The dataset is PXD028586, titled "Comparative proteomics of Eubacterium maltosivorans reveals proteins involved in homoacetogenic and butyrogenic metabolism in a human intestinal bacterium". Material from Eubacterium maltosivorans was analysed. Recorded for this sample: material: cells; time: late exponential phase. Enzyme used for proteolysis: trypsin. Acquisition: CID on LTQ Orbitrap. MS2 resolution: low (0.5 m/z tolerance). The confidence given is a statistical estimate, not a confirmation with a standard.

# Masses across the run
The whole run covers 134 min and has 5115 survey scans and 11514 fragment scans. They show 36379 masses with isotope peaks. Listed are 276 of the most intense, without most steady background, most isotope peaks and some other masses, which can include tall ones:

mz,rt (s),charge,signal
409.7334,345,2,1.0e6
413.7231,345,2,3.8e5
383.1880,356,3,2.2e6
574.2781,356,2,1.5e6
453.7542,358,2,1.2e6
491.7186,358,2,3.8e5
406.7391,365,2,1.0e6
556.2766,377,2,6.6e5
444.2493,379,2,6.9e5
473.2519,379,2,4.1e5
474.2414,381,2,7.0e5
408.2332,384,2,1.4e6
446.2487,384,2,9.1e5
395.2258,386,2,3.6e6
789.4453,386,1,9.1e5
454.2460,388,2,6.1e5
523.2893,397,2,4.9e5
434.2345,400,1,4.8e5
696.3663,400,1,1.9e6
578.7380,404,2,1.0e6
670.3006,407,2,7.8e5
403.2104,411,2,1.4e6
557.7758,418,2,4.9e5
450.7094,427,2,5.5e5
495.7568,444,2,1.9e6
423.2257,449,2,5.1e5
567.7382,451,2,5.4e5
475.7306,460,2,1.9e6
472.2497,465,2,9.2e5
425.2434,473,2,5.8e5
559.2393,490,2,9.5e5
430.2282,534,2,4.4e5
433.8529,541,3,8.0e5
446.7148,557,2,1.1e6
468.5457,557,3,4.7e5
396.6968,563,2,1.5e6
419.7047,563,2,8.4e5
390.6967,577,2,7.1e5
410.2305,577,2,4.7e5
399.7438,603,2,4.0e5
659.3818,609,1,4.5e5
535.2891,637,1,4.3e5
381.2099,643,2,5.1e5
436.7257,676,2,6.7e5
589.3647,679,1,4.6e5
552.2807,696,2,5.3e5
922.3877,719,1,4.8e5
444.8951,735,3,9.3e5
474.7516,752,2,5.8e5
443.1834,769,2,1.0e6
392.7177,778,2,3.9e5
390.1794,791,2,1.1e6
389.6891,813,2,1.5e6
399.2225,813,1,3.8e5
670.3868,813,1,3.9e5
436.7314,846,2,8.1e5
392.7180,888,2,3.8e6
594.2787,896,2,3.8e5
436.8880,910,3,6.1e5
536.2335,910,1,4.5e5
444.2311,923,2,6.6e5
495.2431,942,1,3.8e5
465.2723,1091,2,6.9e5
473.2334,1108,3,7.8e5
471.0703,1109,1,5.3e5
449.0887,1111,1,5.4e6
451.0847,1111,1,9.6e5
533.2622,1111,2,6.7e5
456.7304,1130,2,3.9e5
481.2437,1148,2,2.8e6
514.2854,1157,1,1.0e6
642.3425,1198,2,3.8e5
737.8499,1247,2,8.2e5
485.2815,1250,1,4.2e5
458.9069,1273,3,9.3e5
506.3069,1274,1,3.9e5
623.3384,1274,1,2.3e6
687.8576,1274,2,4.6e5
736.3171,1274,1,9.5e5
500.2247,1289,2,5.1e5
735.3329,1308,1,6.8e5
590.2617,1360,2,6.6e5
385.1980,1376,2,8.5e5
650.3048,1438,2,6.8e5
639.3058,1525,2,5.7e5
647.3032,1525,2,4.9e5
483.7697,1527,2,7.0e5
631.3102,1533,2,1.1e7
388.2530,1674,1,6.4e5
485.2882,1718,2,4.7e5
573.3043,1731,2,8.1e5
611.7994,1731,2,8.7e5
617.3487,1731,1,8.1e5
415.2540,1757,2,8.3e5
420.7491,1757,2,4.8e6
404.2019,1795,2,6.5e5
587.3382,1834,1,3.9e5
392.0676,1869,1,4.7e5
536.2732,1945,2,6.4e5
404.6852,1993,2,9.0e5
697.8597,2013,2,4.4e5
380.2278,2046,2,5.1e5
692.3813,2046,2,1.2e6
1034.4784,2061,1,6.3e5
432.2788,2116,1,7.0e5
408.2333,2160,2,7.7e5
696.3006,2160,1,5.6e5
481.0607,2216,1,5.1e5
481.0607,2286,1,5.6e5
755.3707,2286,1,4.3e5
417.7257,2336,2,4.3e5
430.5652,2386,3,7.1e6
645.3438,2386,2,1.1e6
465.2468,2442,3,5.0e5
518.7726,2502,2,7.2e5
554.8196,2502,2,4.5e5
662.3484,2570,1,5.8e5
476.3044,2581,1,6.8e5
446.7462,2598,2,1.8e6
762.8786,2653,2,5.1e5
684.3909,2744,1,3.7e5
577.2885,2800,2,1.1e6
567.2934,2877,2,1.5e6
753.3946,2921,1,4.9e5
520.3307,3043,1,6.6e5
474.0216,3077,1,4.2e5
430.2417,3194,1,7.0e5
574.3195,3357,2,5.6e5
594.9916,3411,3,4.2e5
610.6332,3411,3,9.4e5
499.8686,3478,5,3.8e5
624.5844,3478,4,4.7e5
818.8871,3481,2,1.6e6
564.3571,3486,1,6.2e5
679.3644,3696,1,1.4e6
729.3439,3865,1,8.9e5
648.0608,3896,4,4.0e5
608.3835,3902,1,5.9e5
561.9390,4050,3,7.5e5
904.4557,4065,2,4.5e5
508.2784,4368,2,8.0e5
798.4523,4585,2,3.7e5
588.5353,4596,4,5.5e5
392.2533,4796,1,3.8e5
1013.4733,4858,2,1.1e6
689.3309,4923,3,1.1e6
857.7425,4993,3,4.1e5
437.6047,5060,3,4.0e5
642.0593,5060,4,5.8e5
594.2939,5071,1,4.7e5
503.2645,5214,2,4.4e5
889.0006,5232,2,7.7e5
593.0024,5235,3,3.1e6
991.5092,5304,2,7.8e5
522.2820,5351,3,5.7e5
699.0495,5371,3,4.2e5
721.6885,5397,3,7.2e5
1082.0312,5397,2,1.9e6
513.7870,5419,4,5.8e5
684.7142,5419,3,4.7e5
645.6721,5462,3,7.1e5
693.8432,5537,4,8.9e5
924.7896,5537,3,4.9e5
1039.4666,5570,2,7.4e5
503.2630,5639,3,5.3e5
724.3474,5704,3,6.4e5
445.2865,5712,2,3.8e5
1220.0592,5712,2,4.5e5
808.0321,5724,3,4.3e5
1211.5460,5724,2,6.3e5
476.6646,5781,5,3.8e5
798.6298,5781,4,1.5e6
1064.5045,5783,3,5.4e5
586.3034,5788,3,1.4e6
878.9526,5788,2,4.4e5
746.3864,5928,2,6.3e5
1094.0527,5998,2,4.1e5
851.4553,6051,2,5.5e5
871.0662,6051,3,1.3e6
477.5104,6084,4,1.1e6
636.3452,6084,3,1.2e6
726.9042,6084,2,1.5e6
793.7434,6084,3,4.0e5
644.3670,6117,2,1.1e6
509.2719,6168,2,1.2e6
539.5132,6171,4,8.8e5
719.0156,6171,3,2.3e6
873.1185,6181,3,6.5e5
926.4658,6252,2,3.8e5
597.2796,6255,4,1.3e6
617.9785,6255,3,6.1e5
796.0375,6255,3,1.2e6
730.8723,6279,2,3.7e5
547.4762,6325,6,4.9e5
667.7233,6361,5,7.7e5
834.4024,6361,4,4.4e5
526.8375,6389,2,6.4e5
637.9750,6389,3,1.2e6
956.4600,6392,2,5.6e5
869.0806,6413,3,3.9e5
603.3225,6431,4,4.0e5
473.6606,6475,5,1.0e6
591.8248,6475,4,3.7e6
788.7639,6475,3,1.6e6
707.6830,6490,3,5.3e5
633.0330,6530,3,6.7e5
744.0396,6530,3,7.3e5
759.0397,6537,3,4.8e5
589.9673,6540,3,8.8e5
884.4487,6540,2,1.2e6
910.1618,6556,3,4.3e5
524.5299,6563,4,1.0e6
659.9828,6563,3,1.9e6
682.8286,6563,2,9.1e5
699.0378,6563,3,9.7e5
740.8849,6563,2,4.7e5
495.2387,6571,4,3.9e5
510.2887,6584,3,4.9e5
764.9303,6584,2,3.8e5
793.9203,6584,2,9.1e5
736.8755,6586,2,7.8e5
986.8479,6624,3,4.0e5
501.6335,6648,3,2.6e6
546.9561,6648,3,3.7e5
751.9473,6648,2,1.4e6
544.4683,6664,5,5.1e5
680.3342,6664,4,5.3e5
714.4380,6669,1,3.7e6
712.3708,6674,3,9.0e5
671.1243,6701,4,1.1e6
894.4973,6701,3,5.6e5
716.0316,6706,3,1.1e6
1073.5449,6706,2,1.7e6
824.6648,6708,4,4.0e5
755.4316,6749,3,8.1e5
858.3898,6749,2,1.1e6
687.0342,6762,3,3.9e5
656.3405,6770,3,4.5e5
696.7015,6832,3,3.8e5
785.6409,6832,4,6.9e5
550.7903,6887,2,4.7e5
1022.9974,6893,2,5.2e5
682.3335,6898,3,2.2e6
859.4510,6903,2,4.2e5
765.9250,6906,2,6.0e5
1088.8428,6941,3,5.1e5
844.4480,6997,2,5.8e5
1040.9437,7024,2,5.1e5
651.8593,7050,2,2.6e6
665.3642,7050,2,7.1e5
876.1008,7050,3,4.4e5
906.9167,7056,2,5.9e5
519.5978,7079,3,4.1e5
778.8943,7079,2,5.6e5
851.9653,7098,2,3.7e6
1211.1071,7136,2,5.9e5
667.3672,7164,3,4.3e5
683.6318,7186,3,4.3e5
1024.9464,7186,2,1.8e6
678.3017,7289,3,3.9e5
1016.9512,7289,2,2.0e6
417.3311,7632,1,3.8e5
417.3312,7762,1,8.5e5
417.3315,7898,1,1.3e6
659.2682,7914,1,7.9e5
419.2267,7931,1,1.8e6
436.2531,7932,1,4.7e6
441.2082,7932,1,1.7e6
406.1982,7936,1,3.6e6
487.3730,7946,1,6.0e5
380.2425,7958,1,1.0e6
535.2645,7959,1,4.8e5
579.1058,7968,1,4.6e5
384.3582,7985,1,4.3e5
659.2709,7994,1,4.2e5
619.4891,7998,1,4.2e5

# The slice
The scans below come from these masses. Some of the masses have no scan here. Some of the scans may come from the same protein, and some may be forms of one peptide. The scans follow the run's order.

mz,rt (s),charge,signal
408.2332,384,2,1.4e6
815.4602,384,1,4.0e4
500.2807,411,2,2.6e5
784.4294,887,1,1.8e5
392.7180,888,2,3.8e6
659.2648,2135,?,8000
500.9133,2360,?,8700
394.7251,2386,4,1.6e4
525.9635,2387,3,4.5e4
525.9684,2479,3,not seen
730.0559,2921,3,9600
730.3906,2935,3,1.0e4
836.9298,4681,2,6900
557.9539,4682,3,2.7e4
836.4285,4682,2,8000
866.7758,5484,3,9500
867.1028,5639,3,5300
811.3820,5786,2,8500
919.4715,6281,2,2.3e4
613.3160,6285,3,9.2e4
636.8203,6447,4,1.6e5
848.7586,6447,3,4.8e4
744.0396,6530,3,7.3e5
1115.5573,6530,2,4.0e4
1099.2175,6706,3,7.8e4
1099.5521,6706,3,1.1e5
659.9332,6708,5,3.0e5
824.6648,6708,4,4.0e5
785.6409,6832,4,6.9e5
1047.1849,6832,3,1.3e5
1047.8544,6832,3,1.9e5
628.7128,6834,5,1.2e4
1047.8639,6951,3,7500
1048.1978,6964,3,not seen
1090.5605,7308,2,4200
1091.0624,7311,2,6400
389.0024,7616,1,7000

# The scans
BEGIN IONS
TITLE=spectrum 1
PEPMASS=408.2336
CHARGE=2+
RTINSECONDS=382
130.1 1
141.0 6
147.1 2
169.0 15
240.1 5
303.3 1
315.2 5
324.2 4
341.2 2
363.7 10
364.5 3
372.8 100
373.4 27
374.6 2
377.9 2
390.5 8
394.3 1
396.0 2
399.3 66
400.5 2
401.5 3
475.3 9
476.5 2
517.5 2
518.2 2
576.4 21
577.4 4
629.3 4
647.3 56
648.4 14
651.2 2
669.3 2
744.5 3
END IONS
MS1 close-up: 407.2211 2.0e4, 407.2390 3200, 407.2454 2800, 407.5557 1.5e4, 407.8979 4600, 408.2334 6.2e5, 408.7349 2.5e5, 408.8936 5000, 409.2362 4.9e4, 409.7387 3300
Best match: APATATGVK, probability 99%
Source protein: 2-oxoglutarate oxidoreductase (CPZ25_019425, A0A4V1GMI4)
Peaks accounted for:
141.0 a2
147.1 y1
169.0 b2
240.1 b3
315.2 y7-18(2+)
341.2 b4
363.7 y8-18(2+)
372.8 y8(2+)
399.3 precursor-18(2+)
475.3 y5
476.5 y5 isotope
576.4 y6
577.4 y6 isotope
629.3 y7-18
647.3 y7
648.4 y7 isotope
651.2 b8-18
669.3 b8
744.5 y8

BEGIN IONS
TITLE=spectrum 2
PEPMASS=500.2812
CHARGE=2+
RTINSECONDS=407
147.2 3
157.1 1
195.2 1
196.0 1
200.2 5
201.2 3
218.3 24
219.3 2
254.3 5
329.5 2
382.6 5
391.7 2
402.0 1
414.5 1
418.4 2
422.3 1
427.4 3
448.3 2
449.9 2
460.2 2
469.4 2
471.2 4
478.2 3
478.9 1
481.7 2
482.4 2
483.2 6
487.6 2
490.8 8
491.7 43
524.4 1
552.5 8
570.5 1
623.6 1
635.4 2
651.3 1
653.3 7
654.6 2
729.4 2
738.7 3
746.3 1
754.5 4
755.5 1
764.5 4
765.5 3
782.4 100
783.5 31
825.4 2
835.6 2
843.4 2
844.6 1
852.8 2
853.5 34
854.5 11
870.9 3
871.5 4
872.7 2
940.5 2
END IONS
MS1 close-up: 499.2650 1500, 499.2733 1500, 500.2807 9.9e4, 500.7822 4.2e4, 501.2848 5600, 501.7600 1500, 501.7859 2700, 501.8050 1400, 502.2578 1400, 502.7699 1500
Best match: RPQGLTEAK, probability 99%
Source protein: 2-oxoglutarate oxidoreductase (CPZ25_019425, A0A4V1GMI4)
Peaks accounted for:
147.2 y1
200.2 y2-18
218.3 y2
254.3 b2
448.3 y4
491.7 precursor-18(2+)
552.5 b5
653.3 b6
729.4 y7-17
754.5 a7
764.5 b7-18
782.4 b7
783.5 b7 isotope
843.4 y8
844.6 y8 isotope
853.5 b8
854.5 b8 isotope

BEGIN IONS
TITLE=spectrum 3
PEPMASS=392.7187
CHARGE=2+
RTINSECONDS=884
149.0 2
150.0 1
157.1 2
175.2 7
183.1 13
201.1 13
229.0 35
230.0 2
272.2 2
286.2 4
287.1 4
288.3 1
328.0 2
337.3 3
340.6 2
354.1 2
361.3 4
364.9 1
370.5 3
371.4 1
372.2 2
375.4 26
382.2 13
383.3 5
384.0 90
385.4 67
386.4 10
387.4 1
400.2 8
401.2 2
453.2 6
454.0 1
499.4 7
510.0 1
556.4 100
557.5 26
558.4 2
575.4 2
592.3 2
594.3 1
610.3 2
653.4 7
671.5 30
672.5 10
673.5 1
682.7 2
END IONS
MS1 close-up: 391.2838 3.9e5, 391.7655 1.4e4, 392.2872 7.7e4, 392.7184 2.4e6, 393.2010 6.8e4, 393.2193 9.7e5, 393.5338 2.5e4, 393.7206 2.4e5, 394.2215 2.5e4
Best match: IDGNPIR, probability 99%
Source protein: 2-oxoglutarate oxidoreductase (CPZ25_019425, A0A4V1GMI4)
Peaks accounted for:
175.2 y1
201.1 a2
229.0 b2
286.2 b3
382.2 b4-18
384.0 precursor-18(2+)
385.4 y3
386.4 y3 isotope
400.2 b4
401.2 b4 isotope
499.4 y4
556.4 y5
557.5 y5 isotope
610.3 b6
653.4 y6-18
671.5 y6
672.5 y6 isotope

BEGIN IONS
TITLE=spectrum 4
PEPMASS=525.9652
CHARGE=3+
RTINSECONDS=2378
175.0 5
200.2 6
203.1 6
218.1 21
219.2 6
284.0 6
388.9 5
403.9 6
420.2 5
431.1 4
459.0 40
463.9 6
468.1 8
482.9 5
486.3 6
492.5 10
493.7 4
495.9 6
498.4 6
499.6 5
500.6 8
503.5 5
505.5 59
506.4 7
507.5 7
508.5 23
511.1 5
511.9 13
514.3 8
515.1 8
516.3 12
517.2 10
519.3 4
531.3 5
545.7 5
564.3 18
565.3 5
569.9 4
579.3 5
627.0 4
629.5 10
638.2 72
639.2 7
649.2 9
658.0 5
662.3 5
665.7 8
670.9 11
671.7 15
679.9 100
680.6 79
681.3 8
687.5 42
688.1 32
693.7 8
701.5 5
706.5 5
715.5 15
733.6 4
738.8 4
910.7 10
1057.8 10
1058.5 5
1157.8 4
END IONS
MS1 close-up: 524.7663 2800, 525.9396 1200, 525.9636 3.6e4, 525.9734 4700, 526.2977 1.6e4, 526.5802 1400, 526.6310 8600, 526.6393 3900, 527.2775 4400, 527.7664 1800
Best match: TTVFKRPQGLTEAK, probability 99%
Source protein: 2-oxoglutarate oxidoreductase (CPZ25_019425, A0A4V1GMI4)
Peaks accounted for:
175.0 a2
200.2 y2-18
203.1 b2
218.1 y2
459.0 y12(3+)
492.5 y13(3+)
500.6 y9(2+)
508.5 b9(2+)
564.3 y10(2+)
638.2 y11(2+)
670.9 b12-18(2+)
679.9 b12(2+)
687.5 y12(2+)
715.5 b13(2+) or b6-18
733.6 b6

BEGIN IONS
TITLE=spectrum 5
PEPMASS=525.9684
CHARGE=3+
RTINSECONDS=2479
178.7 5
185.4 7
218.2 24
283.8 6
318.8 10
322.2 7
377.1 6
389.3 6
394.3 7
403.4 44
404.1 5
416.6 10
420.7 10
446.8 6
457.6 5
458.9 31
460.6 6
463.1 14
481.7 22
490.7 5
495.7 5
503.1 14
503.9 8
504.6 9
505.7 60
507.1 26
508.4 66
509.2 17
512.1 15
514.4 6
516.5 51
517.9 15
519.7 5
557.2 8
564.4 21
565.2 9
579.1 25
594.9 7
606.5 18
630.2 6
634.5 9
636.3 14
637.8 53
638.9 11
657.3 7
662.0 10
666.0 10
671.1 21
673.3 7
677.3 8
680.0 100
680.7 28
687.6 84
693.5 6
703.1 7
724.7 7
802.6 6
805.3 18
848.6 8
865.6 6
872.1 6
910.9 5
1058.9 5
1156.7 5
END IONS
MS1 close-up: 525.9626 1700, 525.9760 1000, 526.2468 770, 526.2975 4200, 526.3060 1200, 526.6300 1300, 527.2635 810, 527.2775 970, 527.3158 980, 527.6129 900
The same precursor as scan 4, but 2 min later. Recurring here: that scan's b9(2+), b12(2+), y2, y10(2+), y11(2+), y12(2+) and y12(3+).
Best match: TTVFKRPQGLTEAK, probability 70%
Source protein: 2-oxoglutarate oxidoreductase (CPZ25_019425, A0A4V1GMI4), if the peptide is right
Peaks accounted for:
218.2 y2
458.9 y12(3+)
508.4 b9(2+)
564.4 y10(2+)
606.5 b11-18(2+)
637.8 y11(2+)
671.1 b12-18(2+)
680.0 b12(2+)
687.6 y12(2+)

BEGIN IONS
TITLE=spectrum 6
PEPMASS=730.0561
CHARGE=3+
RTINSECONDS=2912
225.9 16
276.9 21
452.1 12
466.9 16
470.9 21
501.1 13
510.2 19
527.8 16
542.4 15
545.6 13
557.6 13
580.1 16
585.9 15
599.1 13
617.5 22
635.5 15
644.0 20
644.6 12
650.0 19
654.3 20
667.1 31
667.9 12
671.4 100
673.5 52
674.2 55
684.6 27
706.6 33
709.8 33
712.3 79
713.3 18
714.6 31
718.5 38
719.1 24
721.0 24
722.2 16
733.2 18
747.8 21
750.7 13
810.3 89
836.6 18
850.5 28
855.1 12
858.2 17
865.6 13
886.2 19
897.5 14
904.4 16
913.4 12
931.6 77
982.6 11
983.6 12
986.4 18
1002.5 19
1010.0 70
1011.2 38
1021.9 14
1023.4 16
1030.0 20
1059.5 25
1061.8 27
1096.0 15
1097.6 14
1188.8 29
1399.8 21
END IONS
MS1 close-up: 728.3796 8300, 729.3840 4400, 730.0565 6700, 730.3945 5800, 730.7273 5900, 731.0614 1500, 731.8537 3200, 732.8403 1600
Best match: AVGVDKGYIGVESNKPNAIEK, probability 90%
Source protein: Ion-translocating oxidoreductase complex subunit C (rnfC, A0A4P9C7T1)
Peaks accounted for:
542.4 a6
585.9 b12-18(2+)
671.4 y6
673.5 y19(3+)
706.6 y20(3+)
750.7 b15-18(2+)
810.3 y15(2+)
913.4 y8
931.6 y17(2+)
982.6 y9-18
983.6 y9-17
1021.9 b20(2+)
1059.5 b11 or y20(2+)
1188.8 b12

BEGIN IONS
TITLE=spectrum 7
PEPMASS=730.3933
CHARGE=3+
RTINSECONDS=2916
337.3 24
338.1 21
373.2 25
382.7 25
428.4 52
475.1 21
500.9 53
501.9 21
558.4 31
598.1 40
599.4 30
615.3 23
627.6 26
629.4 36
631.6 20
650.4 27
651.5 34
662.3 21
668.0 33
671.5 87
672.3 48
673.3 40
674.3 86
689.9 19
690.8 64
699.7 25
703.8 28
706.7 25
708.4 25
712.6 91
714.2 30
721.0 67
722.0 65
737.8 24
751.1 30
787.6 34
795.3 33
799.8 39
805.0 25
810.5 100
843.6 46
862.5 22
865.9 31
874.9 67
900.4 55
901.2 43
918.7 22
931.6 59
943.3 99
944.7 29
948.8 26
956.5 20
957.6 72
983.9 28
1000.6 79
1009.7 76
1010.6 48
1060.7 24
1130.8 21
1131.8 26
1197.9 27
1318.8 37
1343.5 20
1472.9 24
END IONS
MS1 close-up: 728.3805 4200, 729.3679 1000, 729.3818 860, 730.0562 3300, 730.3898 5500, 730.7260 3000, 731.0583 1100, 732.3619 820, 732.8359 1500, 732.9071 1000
Best match: AVGVDKGYIGVESNKPNAIEK via the M+1 peak, probability 60% or AVGVDKGYIGVESN(+0.98)KPNAIEK, probability 5%
A deamidated peptide is hard to tell from a heavier isotope of the unmodified one.
Source protein: Ion-translocating oxidoreductase complex subunit C (rnfC, A0A4P9C7T1), if the peptide is right
Peaks accounted for (top candidate):
599.4 a7
615.3 y11(2+)
627.6 b7
671.5 y6
672.3 y6 isotope
706.7 y20(3+)
900.4 b18(2+)
931.6 y17(2+)
1000.6 y9
1009.7 y19(2+)

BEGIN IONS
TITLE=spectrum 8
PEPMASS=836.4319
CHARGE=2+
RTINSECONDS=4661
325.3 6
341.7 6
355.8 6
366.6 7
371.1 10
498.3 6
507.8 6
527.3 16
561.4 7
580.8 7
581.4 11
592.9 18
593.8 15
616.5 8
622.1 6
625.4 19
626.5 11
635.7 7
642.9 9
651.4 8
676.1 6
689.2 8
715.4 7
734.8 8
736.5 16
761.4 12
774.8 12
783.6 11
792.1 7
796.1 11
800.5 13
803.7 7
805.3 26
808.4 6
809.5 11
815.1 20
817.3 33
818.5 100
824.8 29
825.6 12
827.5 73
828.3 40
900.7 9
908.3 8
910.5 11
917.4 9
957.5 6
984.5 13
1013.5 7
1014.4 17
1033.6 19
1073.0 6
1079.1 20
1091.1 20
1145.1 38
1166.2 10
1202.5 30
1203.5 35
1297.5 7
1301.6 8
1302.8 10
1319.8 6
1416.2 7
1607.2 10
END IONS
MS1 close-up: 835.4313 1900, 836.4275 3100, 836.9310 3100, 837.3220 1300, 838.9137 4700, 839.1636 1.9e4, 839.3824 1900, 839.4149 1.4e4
Best match: EAGIVGMGGATFPTHVK, probability 99%
Source protein: Ion-translocating oxidoreductase complex subunit C (rnfC, A0A4P9C7T1)
Peaks accounted for:
371.1 b4
507.8 y10(2+)
527.3 b6
581.4 y5
592.9 y12-18(2+)
651.4 y13(2+)
715.4 b8
736.5 y15(2+)
827.5 precursor-18(2+)
957.5 y9
1014.4 y10
1202.5 y12
1301.6 y13

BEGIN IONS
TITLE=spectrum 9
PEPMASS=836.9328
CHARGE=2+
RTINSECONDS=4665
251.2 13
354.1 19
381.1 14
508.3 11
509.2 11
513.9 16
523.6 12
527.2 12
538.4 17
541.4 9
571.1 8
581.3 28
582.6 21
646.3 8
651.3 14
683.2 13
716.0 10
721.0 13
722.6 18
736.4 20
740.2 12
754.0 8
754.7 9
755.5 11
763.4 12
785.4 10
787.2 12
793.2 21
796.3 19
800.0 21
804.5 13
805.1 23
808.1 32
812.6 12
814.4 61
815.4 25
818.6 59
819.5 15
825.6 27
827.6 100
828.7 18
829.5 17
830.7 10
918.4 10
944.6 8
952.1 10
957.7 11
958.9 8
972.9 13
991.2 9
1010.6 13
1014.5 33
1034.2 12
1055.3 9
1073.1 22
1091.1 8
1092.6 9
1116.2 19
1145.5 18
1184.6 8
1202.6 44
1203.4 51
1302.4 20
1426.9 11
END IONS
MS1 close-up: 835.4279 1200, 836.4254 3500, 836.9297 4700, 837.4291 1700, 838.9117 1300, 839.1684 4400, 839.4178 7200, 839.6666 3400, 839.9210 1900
Best match: EAGIVGMGGATFPTHVK via the M+1 peak, probability 99%
Source protein: Ion-translocating oxidoreductase complex subunit C (rnfC, A0A4P9C7T1)
Peaks accounted for:
527.2 b6
581.3 y5
651.3 y13(2+)
736.4 y15(2+)
827.6 precursor-18(2+)
829.5 y7
1014.5 y10
1145.5 y11
1202.6 y12

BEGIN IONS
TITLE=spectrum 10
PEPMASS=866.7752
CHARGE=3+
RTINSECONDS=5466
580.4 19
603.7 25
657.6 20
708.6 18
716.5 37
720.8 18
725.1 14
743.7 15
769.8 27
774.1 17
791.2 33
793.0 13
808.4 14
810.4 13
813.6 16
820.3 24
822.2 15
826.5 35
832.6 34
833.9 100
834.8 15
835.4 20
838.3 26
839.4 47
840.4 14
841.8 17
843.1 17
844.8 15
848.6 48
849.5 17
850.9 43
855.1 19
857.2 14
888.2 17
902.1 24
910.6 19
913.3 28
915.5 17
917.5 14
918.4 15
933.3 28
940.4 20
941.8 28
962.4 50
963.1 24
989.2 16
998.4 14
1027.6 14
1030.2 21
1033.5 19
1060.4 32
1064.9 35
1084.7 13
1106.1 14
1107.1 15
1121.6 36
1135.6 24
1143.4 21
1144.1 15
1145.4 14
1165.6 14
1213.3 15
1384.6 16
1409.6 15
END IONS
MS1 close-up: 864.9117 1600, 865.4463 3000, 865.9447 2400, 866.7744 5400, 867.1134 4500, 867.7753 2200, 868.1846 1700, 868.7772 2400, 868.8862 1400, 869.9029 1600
Best match: VGEANGFVSAPVHSSVSGTVIAVEER, probability 90%
Source protein: Ion-translocating oxidoreductase complex subunit C (rnfC, A0A4P9C7T1)
Peaks accounted for:
580.4 y11(2+) or y17(3+)
716.5 y6
720.8 b15(2+)
813.6 b17(2+)
833.9 y16(2+) or y25(3+)
913.3 y18(2+)
915.5 b10-17
962.4 y19(2+)
1060.4 y10
1064.9 y21(2+)
1121.6 y22(2+)

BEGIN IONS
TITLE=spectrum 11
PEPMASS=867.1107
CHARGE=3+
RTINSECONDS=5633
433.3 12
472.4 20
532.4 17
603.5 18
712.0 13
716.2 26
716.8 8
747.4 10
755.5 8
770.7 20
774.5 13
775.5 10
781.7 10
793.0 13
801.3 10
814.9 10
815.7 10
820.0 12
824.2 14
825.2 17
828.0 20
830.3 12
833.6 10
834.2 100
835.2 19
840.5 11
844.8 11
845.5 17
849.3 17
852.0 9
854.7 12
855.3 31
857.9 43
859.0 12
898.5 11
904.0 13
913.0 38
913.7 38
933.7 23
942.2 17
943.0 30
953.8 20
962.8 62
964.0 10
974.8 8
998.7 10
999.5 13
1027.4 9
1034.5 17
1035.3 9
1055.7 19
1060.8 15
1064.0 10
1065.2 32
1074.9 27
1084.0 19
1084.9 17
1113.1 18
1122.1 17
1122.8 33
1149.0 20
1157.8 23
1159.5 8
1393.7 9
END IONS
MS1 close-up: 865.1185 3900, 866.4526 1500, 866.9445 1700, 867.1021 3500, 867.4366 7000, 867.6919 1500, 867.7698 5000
Against scan 10, the neutral mass is about 1.01 Da heavier. Shared peaks include scan 10's y10, y18(2+), y19(2+) and y22(2+).
Best match: VGEAN(+0.98)GFVSAPVHSSVSGTVIAVEER, probability 80%
Source protein: Ion-translocating oxidoreductase complex subunit C (rnfC, A0A4P9C7T1), if the peptide is right
Peaks accounted for:
433.3 y3
472.4 b5
532.4 y4
603.5 y5
770.7 b16(2+)
834.2 y16(2+)
845.5 b9-17
898.5 y8-18
913.0 y18(2+)
933.7 b10 or b20-18(2+)
943.0 b20(2+)
962.8 y19(2+)
1034.5 b22(2+)
1060.8 y10
1122.1 y22(2+)
1149.0 b24(2+) or y23-18(2+)
1157.8 y23(2+)

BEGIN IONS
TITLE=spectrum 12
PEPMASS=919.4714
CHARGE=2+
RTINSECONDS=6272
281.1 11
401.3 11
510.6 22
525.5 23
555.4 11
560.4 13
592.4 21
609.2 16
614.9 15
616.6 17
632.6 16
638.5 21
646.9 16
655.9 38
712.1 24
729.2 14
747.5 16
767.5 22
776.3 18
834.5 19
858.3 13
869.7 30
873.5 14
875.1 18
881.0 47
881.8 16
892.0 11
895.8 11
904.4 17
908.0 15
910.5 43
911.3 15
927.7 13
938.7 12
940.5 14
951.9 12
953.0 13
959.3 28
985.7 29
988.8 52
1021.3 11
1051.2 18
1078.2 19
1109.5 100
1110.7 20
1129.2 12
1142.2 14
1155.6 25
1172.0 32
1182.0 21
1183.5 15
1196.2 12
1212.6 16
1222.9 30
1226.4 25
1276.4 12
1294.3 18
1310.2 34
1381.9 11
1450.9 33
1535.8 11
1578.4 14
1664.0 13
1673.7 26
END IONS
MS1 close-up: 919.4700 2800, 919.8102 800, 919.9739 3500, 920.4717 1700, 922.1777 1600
Best match: GDGDLASIGTAEIIHAAAR, probability 98%
Source protein: 2-oxoglutarate oxidoreductase (CPZ25_019425, A0A4V1GMI4)
Peaks accounted for:
525.5 y5
638.5 y6
655.9 y13(2+)
910.5 precursor-18(2+)
940.5 b11-18
1222.9 y12
1450.9 b15
1664.0 b18

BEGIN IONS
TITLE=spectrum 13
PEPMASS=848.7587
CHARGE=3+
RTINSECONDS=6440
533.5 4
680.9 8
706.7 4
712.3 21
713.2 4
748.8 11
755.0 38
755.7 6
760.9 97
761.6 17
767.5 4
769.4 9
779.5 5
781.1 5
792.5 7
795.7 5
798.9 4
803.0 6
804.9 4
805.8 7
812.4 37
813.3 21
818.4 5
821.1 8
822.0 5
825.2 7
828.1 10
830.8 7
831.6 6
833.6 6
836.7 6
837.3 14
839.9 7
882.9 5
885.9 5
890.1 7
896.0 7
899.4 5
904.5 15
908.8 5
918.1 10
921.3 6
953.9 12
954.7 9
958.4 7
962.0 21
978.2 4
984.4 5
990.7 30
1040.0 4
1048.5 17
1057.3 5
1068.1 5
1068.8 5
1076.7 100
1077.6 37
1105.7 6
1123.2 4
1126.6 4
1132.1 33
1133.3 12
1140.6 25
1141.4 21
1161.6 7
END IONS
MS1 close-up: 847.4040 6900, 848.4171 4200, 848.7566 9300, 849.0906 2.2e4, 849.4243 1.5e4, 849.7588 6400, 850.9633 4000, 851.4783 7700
Best match: TYQGDGDLASIGTAEIIHAAARGEK, probability 90%
Source protein: 2-oxoglutarate oxidoreductase (CPZ25_019425, A0A4V1GMI4)
Peaks accounted for:
712.3 y14(2+) or y22-18(3+)
760.9 y23(3+)
769.4 y15(2+)
812.4 y16(2+)
904.5 y18(2+) or b9-17
921.3 b9
962.0 y19(2+)
990.7 y20(2+)
1048.5 y21(2+) or y10-17
1076.7 y22(2+)
1140.6 y23(2+)

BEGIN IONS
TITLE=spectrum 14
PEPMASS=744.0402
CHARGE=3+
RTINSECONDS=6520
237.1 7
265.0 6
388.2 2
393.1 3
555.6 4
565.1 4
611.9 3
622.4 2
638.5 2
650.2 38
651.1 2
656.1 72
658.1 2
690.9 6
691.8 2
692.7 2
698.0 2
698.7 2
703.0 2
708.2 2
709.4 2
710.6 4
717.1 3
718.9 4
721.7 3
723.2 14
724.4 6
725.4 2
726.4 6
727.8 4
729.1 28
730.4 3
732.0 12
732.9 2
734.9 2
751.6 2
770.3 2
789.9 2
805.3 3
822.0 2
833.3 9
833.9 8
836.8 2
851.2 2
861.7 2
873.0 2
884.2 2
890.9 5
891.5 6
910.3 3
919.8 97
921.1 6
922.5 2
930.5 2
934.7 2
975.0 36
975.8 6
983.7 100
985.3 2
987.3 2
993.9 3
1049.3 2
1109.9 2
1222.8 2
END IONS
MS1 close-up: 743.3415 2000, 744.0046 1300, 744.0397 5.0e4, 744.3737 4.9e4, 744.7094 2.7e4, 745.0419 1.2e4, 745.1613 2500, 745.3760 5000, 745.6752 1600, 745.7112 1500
Against scan 13, this peptide measures about 314.16 Da lighter. Shifted by that mass, divided by the ion's charge: that scan's y15(2+) to 611.9 (y12(2+) here), y22(2+) to 919.8 (y19(2+) here), y23(2+) to 983.7 (y20(2+) here), y23(3+) to 656.1 (y20(3+) here).
Best match: TYQGDGDLASIGTAEIIHAAAR, probability 99%
Source protein: 2-oxoglutarate oxidoreductase (CPZ25_019425, A0A4V1GMI4)
Peaks accounted for:
237.1 a2
265.0 b2
393.1 b3
565.1 b5
611.9 y12(2+)
650.2 y20-18(3+)
656.1 y20(3+)
690.9 y14(2+)
833.3 y17(2+) or b8-17
890.9 y18(2+)
919.8 y19(2+)
983.7 y20(2+)
1222.8 y12

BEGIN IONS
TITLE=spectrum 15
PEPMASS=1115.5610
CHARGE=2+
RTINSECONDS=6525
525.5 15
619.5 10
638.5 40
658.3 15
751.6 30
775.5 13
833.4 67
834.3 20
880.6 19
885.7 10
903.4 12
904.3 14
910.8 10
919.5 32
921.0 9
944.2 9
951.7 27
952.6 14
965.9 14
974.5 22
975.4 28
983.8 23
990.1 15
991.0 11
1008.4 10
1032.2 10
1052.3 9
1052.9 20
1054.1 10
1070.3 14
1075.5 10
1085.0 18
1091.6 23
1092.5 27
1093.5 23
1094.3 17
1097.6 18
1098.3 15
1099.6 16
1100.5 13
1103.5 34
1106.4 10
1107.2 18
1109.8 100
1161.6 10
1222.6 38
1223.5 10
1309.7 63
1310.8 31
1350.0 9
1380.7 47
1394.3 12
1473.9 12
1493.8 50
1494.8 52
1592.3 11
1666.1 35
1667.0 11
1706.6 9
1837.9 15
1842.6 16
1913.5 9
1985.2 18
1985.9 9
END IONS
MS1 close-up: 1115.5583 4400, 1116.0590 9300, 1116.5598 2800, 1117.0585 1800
Same neutral mass as scan 14, at another charge and at about the same time. The peaks in common include scan 14's y12, y19(2+) and y20(2+).
Best match: TYQGDGDLASIGTAEIIHAAAR, probability 99%
Source protein: 2-oxoglutarate oxidoreductase (CPZ25_019425, A0A4V1GMI4)
Peaks accounted for:
525.5 y5
638.5 y6
751.6 y7
833.4 b8-17 or y17(2+)
880.6 y8
903.4 b9-18
919.5 y19(2+)
951.7 y9
952.6 y9 isotope
983.8 y20(2+)
1008.4 b10
1052.9 y10
1054.1 y10 isotope
1103.5 b11-18
1109.8 y11
1161.6 b12-17
1222.6 y12
1223.5 y12 isotope
1309.7 y13
1310.8 y13 isotope
1380.7 y14
1493.8 y15
1666.1 y17
1667.0 y17 isotope
1837.9 y19
1985.2 b20

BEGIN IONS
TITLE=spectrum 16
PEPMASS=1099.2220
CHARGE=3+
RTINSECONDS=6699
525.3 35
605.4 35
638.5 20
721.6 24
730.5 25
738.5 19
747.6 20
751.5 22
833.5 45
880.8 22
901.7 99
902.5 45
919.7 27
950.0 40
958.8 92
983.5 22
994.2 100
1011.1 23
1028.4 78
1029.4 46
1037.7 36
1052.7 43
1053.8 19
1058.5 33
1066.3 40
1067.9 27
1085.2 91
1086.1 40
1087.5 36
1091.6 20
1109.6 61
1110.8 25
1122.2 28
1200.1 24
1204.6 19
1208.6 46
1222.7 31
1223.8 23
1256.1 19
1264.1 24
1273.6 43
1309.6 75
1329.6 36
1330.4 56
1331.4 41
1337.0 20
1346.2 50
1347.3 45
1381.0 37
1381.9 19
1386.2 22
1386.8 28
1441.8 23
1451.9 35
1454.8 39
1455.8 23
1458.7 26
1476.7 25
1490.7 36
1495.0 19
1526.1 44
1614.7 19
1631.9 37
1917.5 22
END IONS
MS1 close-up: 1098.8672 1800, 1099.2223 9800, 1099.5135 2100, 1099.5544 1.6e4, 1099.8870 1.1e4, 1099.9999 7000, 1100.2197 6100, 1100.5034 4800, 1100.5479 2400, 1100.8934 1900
Relative to scan 15, this peptide measures about 1065.54 Da heavier. Shared peaks include that scan's y7, y10, y11, y12, y13, y14, y19(2+) and y20(2+).
Best match: RVHPDNTVFTYQGDGDLASIGTAEIIHAAAR, probability 99%
Source protein: 2-oxoglutarate oxidoreductase (CPZ25_019425, A0A4V1GMI4)
Peaks accounted for:
525.3 y5
605.4 b5
638.5 y6
747.6 y15(2+)
751.5 y7
833.5 y17(2+)
901.7 b16(2+)
919.7 y19(2+)
958.8 b17(2+)
983.5 y20(2+)
994.2 b18(2+)
1037.7 b19(2+)
1052.7 y10
1053.8 y10 isotope
1091.6 y11-18
1109.6 y11
1110.8 y11 isotope
1204.6 y12-18
1208.6 b23(2+)
1222.7 y12
1223.8 y12 isotope
1264.1 b24-18(2+)
1309.6 y13
1329.6 b25(2+)
1346.2 y26(2+)
1381.0 y14
1381.9 y14 isotope
1386.2 b26(2+)
1441.8 b12-17
1451.9 y28(2+)
1454.8 b27(2+)
1458.7 b12
1490.7 b28(2+)
1526.1 b29(2+)

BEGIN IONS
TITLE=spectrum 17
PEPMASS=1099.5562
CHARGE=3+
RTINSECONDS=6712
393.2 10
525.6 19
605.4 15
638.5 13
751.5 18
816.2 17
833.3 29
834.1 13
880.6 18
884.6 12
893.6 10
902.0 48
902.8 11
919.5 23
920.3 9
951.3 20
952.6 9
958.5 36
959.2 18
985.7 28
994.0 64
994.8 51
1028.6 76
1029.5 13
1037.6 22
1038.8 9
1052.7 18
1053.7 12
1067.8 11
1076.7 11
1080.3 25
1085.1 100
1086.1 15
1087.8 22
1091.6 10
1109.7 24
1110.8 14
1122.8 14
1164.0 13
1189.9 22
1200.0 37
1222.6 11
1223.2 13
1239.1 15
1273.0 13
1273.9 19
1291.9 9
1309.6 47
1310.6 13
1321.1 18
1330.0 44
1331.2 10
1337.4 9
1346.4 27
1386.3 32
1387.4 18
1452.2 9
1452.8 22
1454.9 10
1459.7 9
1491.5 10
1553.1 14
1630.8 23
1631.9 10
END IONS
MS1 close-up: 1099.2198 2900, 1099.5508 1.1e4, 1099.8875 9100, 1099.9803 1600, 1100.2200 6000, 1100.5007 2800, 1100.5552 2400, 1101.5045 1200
Best match: RVHPDNTVFTYQGDGDLASIGTAEIIHAAAR via the M+1 peak, probability 90%
Source protein: 2-oxoglutarate oxidoreductase (CPZ25_019425, A0A4V1GMI4)
Peaks accounted for:
393.2 b3
605.4 b5
638.5 y6
751.5 y7
816.2 b14(2+)
880.6 y8
902.0 b16(2+)
919.5 b8 or y19(2+)
951.3 y9
958.5 b17(2+)
994.0 b18(2+) or b28(3+)
1028.6 b19-18(2+)
1037.6 b19(2+)
1052.7 y10
1053.7 y10 isotope
1085.1 b20-18(2+)
1091.6 y11-18
1109.7 y11
1110.8 y11 isotope
1122.8 b21(2+)
1200.0 b23-18(2+) or b23-17(2+)
1222.6 y12
1239.1 y24(2+)
1273.0 b24(2+)
1309.6 y13
1310.6 y13 isotope
1330.0 b25(2+)
1346.4 y26(2+)
1386.3 b26(2+)
1452.2 y28(2+)
1454.9 b27(2+)
1630.8 b14
1631.9 b14 isotope

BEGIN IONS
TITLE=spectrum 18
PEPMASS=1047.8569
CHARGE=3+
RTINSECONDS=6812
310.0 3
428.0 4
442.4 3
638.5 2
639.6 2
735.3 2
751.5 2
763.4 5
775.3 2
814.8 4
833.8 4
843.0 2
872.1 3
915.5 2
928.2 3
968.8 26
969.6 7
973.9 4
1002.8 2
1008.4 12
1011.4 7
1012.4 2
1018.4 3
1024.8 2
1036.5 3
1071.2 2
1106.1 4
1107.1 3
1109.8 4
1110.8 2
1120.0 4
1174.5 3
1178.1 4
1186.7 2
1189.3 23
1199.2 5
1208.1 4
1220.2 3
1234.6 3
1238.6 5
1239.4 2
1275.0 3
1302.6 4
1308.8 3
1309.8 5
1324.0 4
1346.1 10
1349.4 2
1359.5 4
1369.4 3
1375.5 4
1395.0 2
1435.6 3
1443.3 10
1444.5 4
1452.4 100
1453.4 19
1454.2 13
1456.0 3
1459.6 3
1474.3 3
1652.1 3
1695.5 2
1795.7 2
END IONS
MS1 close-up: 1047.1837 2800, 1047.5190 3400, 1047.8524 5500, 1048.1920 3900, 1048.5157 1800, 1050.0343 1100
Best match: VHPDNTVFTYQGDGDLASIGTAEIIHAAAR via the M+2 peak, probability 90%
Source protein: 2-oxoglutarate oxidoreductase (CPZ25_019425, A0A4V1GMI4)
Peaks accounted for:
638.5 y6
751.5 y7
763.4 b7
833.8 y17(2+)
968.8 y28(3+)
1008.4 y29-18(3+)
1011.4 b9
1012.4 b9 isotope
1109.8 y11
1110.8 y11 isotope
1174.5 b10
1189.3 y23(2+)
1238.6 y24(2+)
1302.6 b11
1309.8 y13
1346.1 y26(2+)
1359.5 b12
1443.3 y28-18(2+)
1452.4 y28(2+)

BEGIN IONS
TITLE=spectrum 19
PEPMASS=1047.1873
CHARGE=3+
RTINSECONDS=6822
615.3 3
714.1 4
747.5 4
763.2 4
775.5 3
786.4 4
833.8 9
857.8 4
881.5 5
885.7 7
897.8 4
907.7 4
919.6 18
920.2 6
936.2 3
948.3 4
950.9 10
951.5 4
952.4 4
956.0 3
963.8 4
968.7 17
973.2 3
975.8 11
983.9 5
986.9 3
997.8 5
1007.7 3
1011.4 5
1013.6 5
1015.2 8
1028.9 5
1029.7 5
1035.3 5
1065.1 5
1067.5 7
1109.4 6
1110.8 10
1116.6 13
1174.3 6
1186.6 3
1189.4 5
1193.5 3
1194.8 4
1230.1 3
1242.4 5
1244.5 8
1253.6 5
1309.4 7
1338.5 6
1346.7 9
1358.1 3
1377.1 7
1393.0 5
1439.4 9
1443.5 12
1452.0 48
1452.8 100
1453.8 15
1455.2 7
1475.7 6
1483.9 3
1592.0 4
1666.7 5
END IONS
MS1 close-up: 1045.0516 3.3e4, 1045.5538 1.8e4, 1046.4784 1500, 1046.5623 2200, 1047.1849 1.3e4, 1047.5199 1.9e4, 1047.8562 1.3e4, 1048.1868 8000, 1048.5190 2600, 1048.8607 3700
Compared with scan 16, this peptide measures about 156.10 Da lighter. Recurring here: that scan's y11, y13, y15(2+), y17(2+), y19(2+) and y28(2+).
Best match: VHPDNTVFTYQGDGDLASIGTAEIIHAAAR, probability 90%
Source protein: 2-oxoglutarate oxidoreductase (CPZ25_019425, A0A4V1GMI4)
Peaks accounted for:
747.5 y15(2+)
763.2 b7
833.8 y17(2+)
919.6 y19(2+)
950.9 b18-17(2+) or b18-18(2+)
968.7 y28(3+)
1011.4 b9
1065.1 y21(2+)
1109.4 y11
1174.3 b10
1194.8 b23(2+)
1309.4 y13
1443.5 y28-17(2+) or y28-18(2+)
1452.0 y28(2+)

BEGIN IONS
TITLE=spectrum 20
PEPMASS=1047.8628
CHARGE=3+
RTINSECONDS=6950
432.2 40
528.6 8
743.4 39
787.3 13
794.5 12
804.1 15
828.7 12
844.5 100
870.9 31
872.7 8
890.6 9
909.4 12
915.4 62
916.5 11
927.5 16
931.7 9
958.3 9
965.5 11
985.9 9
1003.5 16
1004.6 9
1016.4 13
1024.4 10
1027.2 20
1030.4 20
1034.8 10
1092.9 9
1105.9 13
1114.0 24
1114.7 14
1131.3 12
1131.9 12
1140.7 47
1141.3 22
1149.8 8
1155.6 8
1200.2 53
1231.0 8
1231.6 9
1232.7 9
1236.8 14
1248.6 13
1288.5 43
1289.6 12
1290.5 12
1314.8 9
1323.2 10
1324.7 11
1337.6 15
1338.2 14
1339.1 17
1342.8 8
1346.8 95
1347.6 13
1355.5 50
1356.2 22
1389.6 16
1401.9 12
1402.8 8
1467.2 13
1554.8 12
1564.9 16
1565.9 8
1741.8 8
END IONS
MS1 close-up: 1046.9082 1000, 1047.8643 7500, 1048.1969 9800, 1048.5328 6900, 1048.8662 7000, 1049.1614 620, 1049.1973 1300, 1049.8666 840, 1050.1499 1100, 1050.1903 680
Best match: GEKITTIFINNGIYGMTGGQMAPTTLPGMK, probability 90%
Source protein: 2-oxoglutarate oxidoreductase (CPZ25_019425, A0A4V1GMI4)
Peaks accounted for:
432.2 y4
743.4 b7
844.5 y8
870.9 y17(2+)
890.6 b8
915.4 y9
916.5 y9 isotope
927.5 y18(2+) or b17(2+)
985.9 y28(3+)
1003.5 b9
1004.6 b9 isotope
1114.0 b21(2+)
1140.7 b22-18(2+)
1149.8 b22(2+)
1200.2 y23(2+)
1231.6 y12 or b11
1248.6 b24(2+)
1288.5 y13
1289.6 y13 isotope
1290.5 b25-17(2+) or b25-18(2+)
1346.8 b26-18(2+)
1355.5 b26(2+)
1389.6 y14
1564.9 b14
1565.9 b14 isotope

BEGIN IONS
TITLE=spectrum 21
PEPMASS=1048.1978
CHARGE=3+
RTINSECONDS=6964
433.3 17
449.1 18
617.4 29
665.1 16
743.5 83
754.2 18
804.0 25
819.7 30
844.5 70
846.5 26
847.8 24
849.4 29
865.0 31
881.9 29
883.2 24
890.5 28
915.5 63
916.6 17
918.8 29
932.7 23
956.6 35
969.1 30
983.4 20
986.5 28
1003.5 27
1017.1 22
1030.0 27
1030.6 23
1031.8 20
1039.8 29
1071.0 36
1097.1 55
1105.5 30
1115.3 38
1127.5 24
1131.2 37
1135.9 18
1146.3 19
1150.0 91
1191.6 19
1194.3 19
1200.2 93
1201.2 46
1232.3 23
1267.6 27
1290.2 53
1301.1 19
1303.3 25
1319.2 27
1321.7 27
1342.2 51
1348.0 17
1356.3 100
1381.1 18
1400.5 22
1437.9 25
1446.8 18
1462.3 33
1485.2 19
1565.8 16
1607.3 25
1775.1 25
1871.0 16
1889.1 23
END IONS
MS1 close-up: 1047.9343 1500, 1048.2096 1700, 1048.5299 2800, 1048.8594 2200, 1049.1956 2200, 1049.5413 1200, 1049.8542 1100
Against scan 20, the neutral mass is about 1.00 Da heavier. Shared peaks include that scan's b7, b8, b9, b22(2+), y8 and y9.
Best match: GEKITTIFINN(+0.98)GIYGMTGGQMAPTTLPGMK, probability 75% or GEKITTIFIN(+0.98)NGIYGMTGGQMAPTTLPGMK, probability 10%
The peaks do not settle the modification site.
Source protein: 2-oxoglutarate oxidoreductase (CPZ25_019425, A0A4V1GMI4)
Peaks accounted for (top candidate):
743.5 b7
844.5 y8
890.5 b8
915.5 y9
916.6 y9 isotope
956.6 b18(2+)
986.5 y28(3+) or b9-17
1003.5 b9
1071.0 y21(2+)
1105.5 b21-18(2+)
1127.5 y22(2+)
1150.0 b22(2+)
1191.6 y23-18(2+)
1356.3 b26(2+)
1565.8 b14

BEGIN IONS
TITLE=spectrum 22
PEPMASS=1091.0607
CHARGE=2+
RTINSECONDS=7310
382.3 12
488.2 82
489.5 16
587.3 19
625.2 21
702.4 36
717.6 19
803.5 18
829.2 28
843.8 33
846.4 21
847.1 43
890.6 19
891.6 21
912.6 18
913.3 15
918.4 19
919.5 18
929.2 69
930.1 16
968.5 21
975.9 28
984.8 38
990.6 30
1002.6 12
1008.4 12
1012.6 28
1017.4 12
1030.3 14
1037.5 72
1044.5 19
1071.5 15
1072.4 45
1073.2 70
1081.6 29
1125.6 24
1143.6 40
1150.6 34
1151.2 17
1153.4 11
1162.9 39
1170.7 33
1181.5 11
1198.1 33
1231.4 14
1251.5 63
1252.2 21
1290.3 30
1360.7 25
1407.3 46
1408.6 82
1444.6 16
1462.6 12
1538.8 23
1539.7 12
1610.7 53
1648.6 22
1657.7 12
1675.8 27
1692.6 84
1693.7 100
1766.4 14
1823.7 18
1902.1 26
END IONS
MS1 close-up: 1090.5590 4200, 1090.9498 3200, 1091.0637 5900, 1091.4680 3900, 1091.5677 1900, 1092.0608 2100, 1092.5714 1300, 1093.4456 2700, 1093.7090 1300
Best match: VISGGPMMGVTLFSTDVPIMK via the M+1 peak, probability 99%
Source protein: Ion-translocating oxidoreductase complex subunit C (rnfC, A0A4P9C7T1)
Peaks accounted for:
488.2 y4
587.3 y5
702.4 y6
803.5 y7
890.6 y8
912.6 y17(2+)
929.2 b10
930.1 b10 isotope
984.8 y19(2+)
1030.3 b11
1037.5 y9
1081.6 precursor-18(2+)
1125.6 b12-18
1143.6 b12
1150.6 y10
1251.5 y11
1290.3 b13
1407.3 y13
1538.8 y14
1539.7 y14 isotope
1692.6 b17
1693.7 b17 isotope
1823.7 y17

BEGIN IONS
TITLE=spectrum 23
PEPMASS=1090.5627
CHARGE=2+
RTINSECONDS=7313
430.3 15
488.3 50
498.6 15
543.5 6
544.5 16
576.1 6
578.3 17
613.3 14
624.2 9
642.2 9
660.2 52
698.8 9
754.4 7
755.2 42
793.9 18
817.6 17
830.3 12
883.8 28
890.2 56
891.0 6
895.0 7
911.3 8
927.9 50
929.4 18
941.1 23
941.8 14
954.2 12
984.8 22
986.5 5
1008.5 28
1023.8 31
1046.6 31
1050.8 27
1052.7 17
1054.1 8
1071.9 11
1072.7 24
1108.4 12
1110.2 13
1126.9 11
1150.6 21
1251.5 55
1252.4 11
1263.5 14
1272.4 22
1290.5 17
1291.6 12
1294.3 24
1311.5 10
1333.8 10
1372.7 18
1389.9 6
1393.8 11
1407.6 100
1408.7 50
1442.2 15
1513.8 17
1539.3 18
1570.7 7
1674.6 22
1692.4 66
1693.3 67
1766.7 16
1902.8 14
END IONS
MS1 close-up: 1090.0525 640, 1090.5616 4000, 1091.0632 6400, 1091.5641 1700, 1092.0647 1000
Best match: VISGGPMMGVTLFSTDVPIMK, probability 99%
Source protein: Ion-translocating oxidoreductase complex subunit C (rnfC, A0A4P9C7T1)
Peaks accounted for:
488.3 y4
576.1 y10(2+)
624.2 b7-18
642.2 b7
755.2 b8-18
830.3 b9
883.8 y16(2+)
890.2 y8
911.3 b10-18
929.4 b10
941.1 y18(2+)
1150.6 y10
1251.5 y11
1252.4 y11 isotope
1272.4 b13-18
1290.5 b13
1291.6 b13 isotope
1407.6 y13
1408.7 y13 isotope
1674.6 b17-18
1692.4 b17
1693.3 b17 isotope
1766.7 y16
1902.8 b19

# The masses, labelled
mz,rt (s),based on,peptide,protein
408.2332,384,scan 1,APATATGVK,2-oxoglutarate oxidoreductase (A0A4V1GMI4)
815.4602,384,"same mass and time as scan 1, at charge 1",APATATGVK,2-oxoglutarate oxidoreductase (A0A4V1GMI4)
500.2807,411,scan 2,RPQGLTEAK,2-oxoglutarate oxidoreductase (A0A4V1GMI4)
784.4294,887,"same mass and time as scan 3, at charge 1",IDGNPIR,2-oxoglutarate oxidoreductase (A0A4V1GMI4)
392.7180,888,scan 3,IDGNPIR,2-oxoglutarate oxidoreductase (A0A4V1GMI4)
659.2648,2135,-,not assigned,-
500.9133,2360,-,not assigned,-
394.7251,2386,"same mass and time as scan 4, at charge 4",TTVFKRPQGLTEAK,2-oxoglutarate oxidoreductase (A0A4V1GMI4)
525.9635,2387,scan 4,TTVFKRPQGLTEAK,2-oxoglutarate oxidoreductase (A0A4V1GMI4)
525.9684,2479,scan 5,TTVFKRPQGLTEAK (uncertain),"2-oxoglutarate oxidoreductase (A0A4V1GMI4), if the peptide is right"
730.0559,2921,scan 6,AVGVDKGYIGVESNKPNAIEK,rnfC
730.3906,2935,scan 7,AVGVDKGYIGVESNKPNAIEK via the M+1 peak (uncertain),"rnfC, if the peptide is right"
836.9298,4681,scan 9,EAGIVGMGGATFPTHVK via the M+1 peak,rnfC
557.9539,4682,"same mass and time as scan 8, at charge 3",EAGIVGMGGATFPTHVK,rnfC
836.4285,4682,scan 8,EAGIVGMGGATFPTHVK,rnfC
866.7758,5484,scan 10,VGEANGFVSAPVHSSVSGTVIAVEER,rnfC
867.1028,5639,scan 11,VGEAN(+0.98)GFVSAPVHSSVSGTVIAVEER (uncertain),"rnfC, if the peptide is right"
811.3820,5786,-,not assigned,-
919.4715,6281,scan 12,GDGDLASIGTAEIIHAAAR,2-oxoglutarate oxidoreductase (A0A4V1GMI4)
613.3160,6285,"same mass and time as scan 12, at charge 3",GDGDLASIGTAEIIHAAAR,2-oxoglutarate oxidoreductase (A0A4V1GMI4)
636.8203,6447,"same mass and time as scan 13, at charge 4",TYQGDGDLASIGTAEIIHAAARGEK,2-oxoglutarate oxidoreductase (A0A4V1GMI4)
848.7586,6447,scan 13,TYQGDGDLASIGTAEIIHAAARGEK,2-oxoglutarate oxidoreductase (A0A4V1GMI4)
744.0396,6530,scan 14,TYQGDGDLASIGTAEIIHAAAR,2-oxoglutarate oxidoreductase (A0A4V1GMI4)
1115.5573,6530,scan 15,TYQGDGDLASIGTAEIIHAAAR,2-oxoglutarate oxidoreductase (A0A4V1GMI4)
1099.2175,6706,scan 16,RVHPDNTVFTYQGDGDLASIGTAEIIHAAAR,2-oxoglutarate oxidoreductase (A0A4V1GMI4)
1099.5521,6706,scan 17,RVHPDNTVFTYQGDGDLASIGTAEIIHAAAR via the M+1 peak,2-oxoglutarate oxidoreductase (A0A4V1GMI4)
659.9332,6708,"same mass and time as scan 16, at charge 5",RVHPDNTVFTYQGDGDLASIGTAEIIHAAAR,2-oxoglutarate oxidoreductase (A0A4V1GMI4)
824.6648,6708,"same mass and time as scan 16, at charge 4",RVHPDNTVFTYQGDGDLASIGTAEIIHAAAR,2-oxoglutarate oxidoreductase (A0A4V1GMI4)
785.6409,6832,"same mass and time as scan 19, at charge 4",VHPDNTVFTYQGDGDLASIGTAEIIHAAAR,2-oxoglutarate oxidoreductase (A0A4V1GMI4)
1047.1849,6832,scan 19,VHPDNTVFTYQGDGDLASIGTAEIIHAAAR,2-oxoglutarate oxidoreductase (A0A4V1GMI4)
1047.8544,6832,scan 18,VHPDNTVFTYQGDGDLASIGTAEIIHAAAR via the M+2 peak,2-oxoglutarate oxidoreductase (A0A4V1GMI4)
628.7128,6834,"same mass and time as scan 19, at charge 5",VHPDNTVFTYQGDGDLASIGTAEIIHAAAR,2-oxoglutarate oxidoreductase (A0A4V1GMI4)
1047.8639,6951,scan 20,GEKITTIFINNGIYGMTGGQMAPTTLPGMK,2-oxoglutarate oxidoreductase (A0A4V1GMI4)
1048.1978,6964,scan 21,GEKITTIFINN(+0.98)GIYGMTGGQMAPTTLPGMK (site uncertain),2-oxoglutarate oxidoreductase (A0A4V1GMI4)
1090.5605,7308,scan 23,VISGGPMMGVTLFSTDVPIMK,rnfC
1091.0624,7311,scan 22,VISGGPMMGVTLFSTDVPIMK via the M+1 peak,rnfC
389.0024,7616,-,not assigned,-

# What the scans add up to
- Scans 1, 2, 3, 4, 12, 13, 14, 15, 16, 17, 18, 19, 20 and 21: 10 peptides of 2-oxoglutarate oxidoreductase (CPZ25_019425, A0A4V1GMI4). These scans cover residues 2-15, 72-141 and 153-159 of its 250 residues. Scan 5 may belong here too.
- Scans 6, 8, 9, 10, 22 and 23: 4 peptides of Ion-translocating oxidoreductase complex subunit C (rnfC, A0A4P9C7T1). These scans cover residues 65-90, 135-151, 198-218 and 330-350 of its 446 residues. Scans 7 and 11 may belong here too.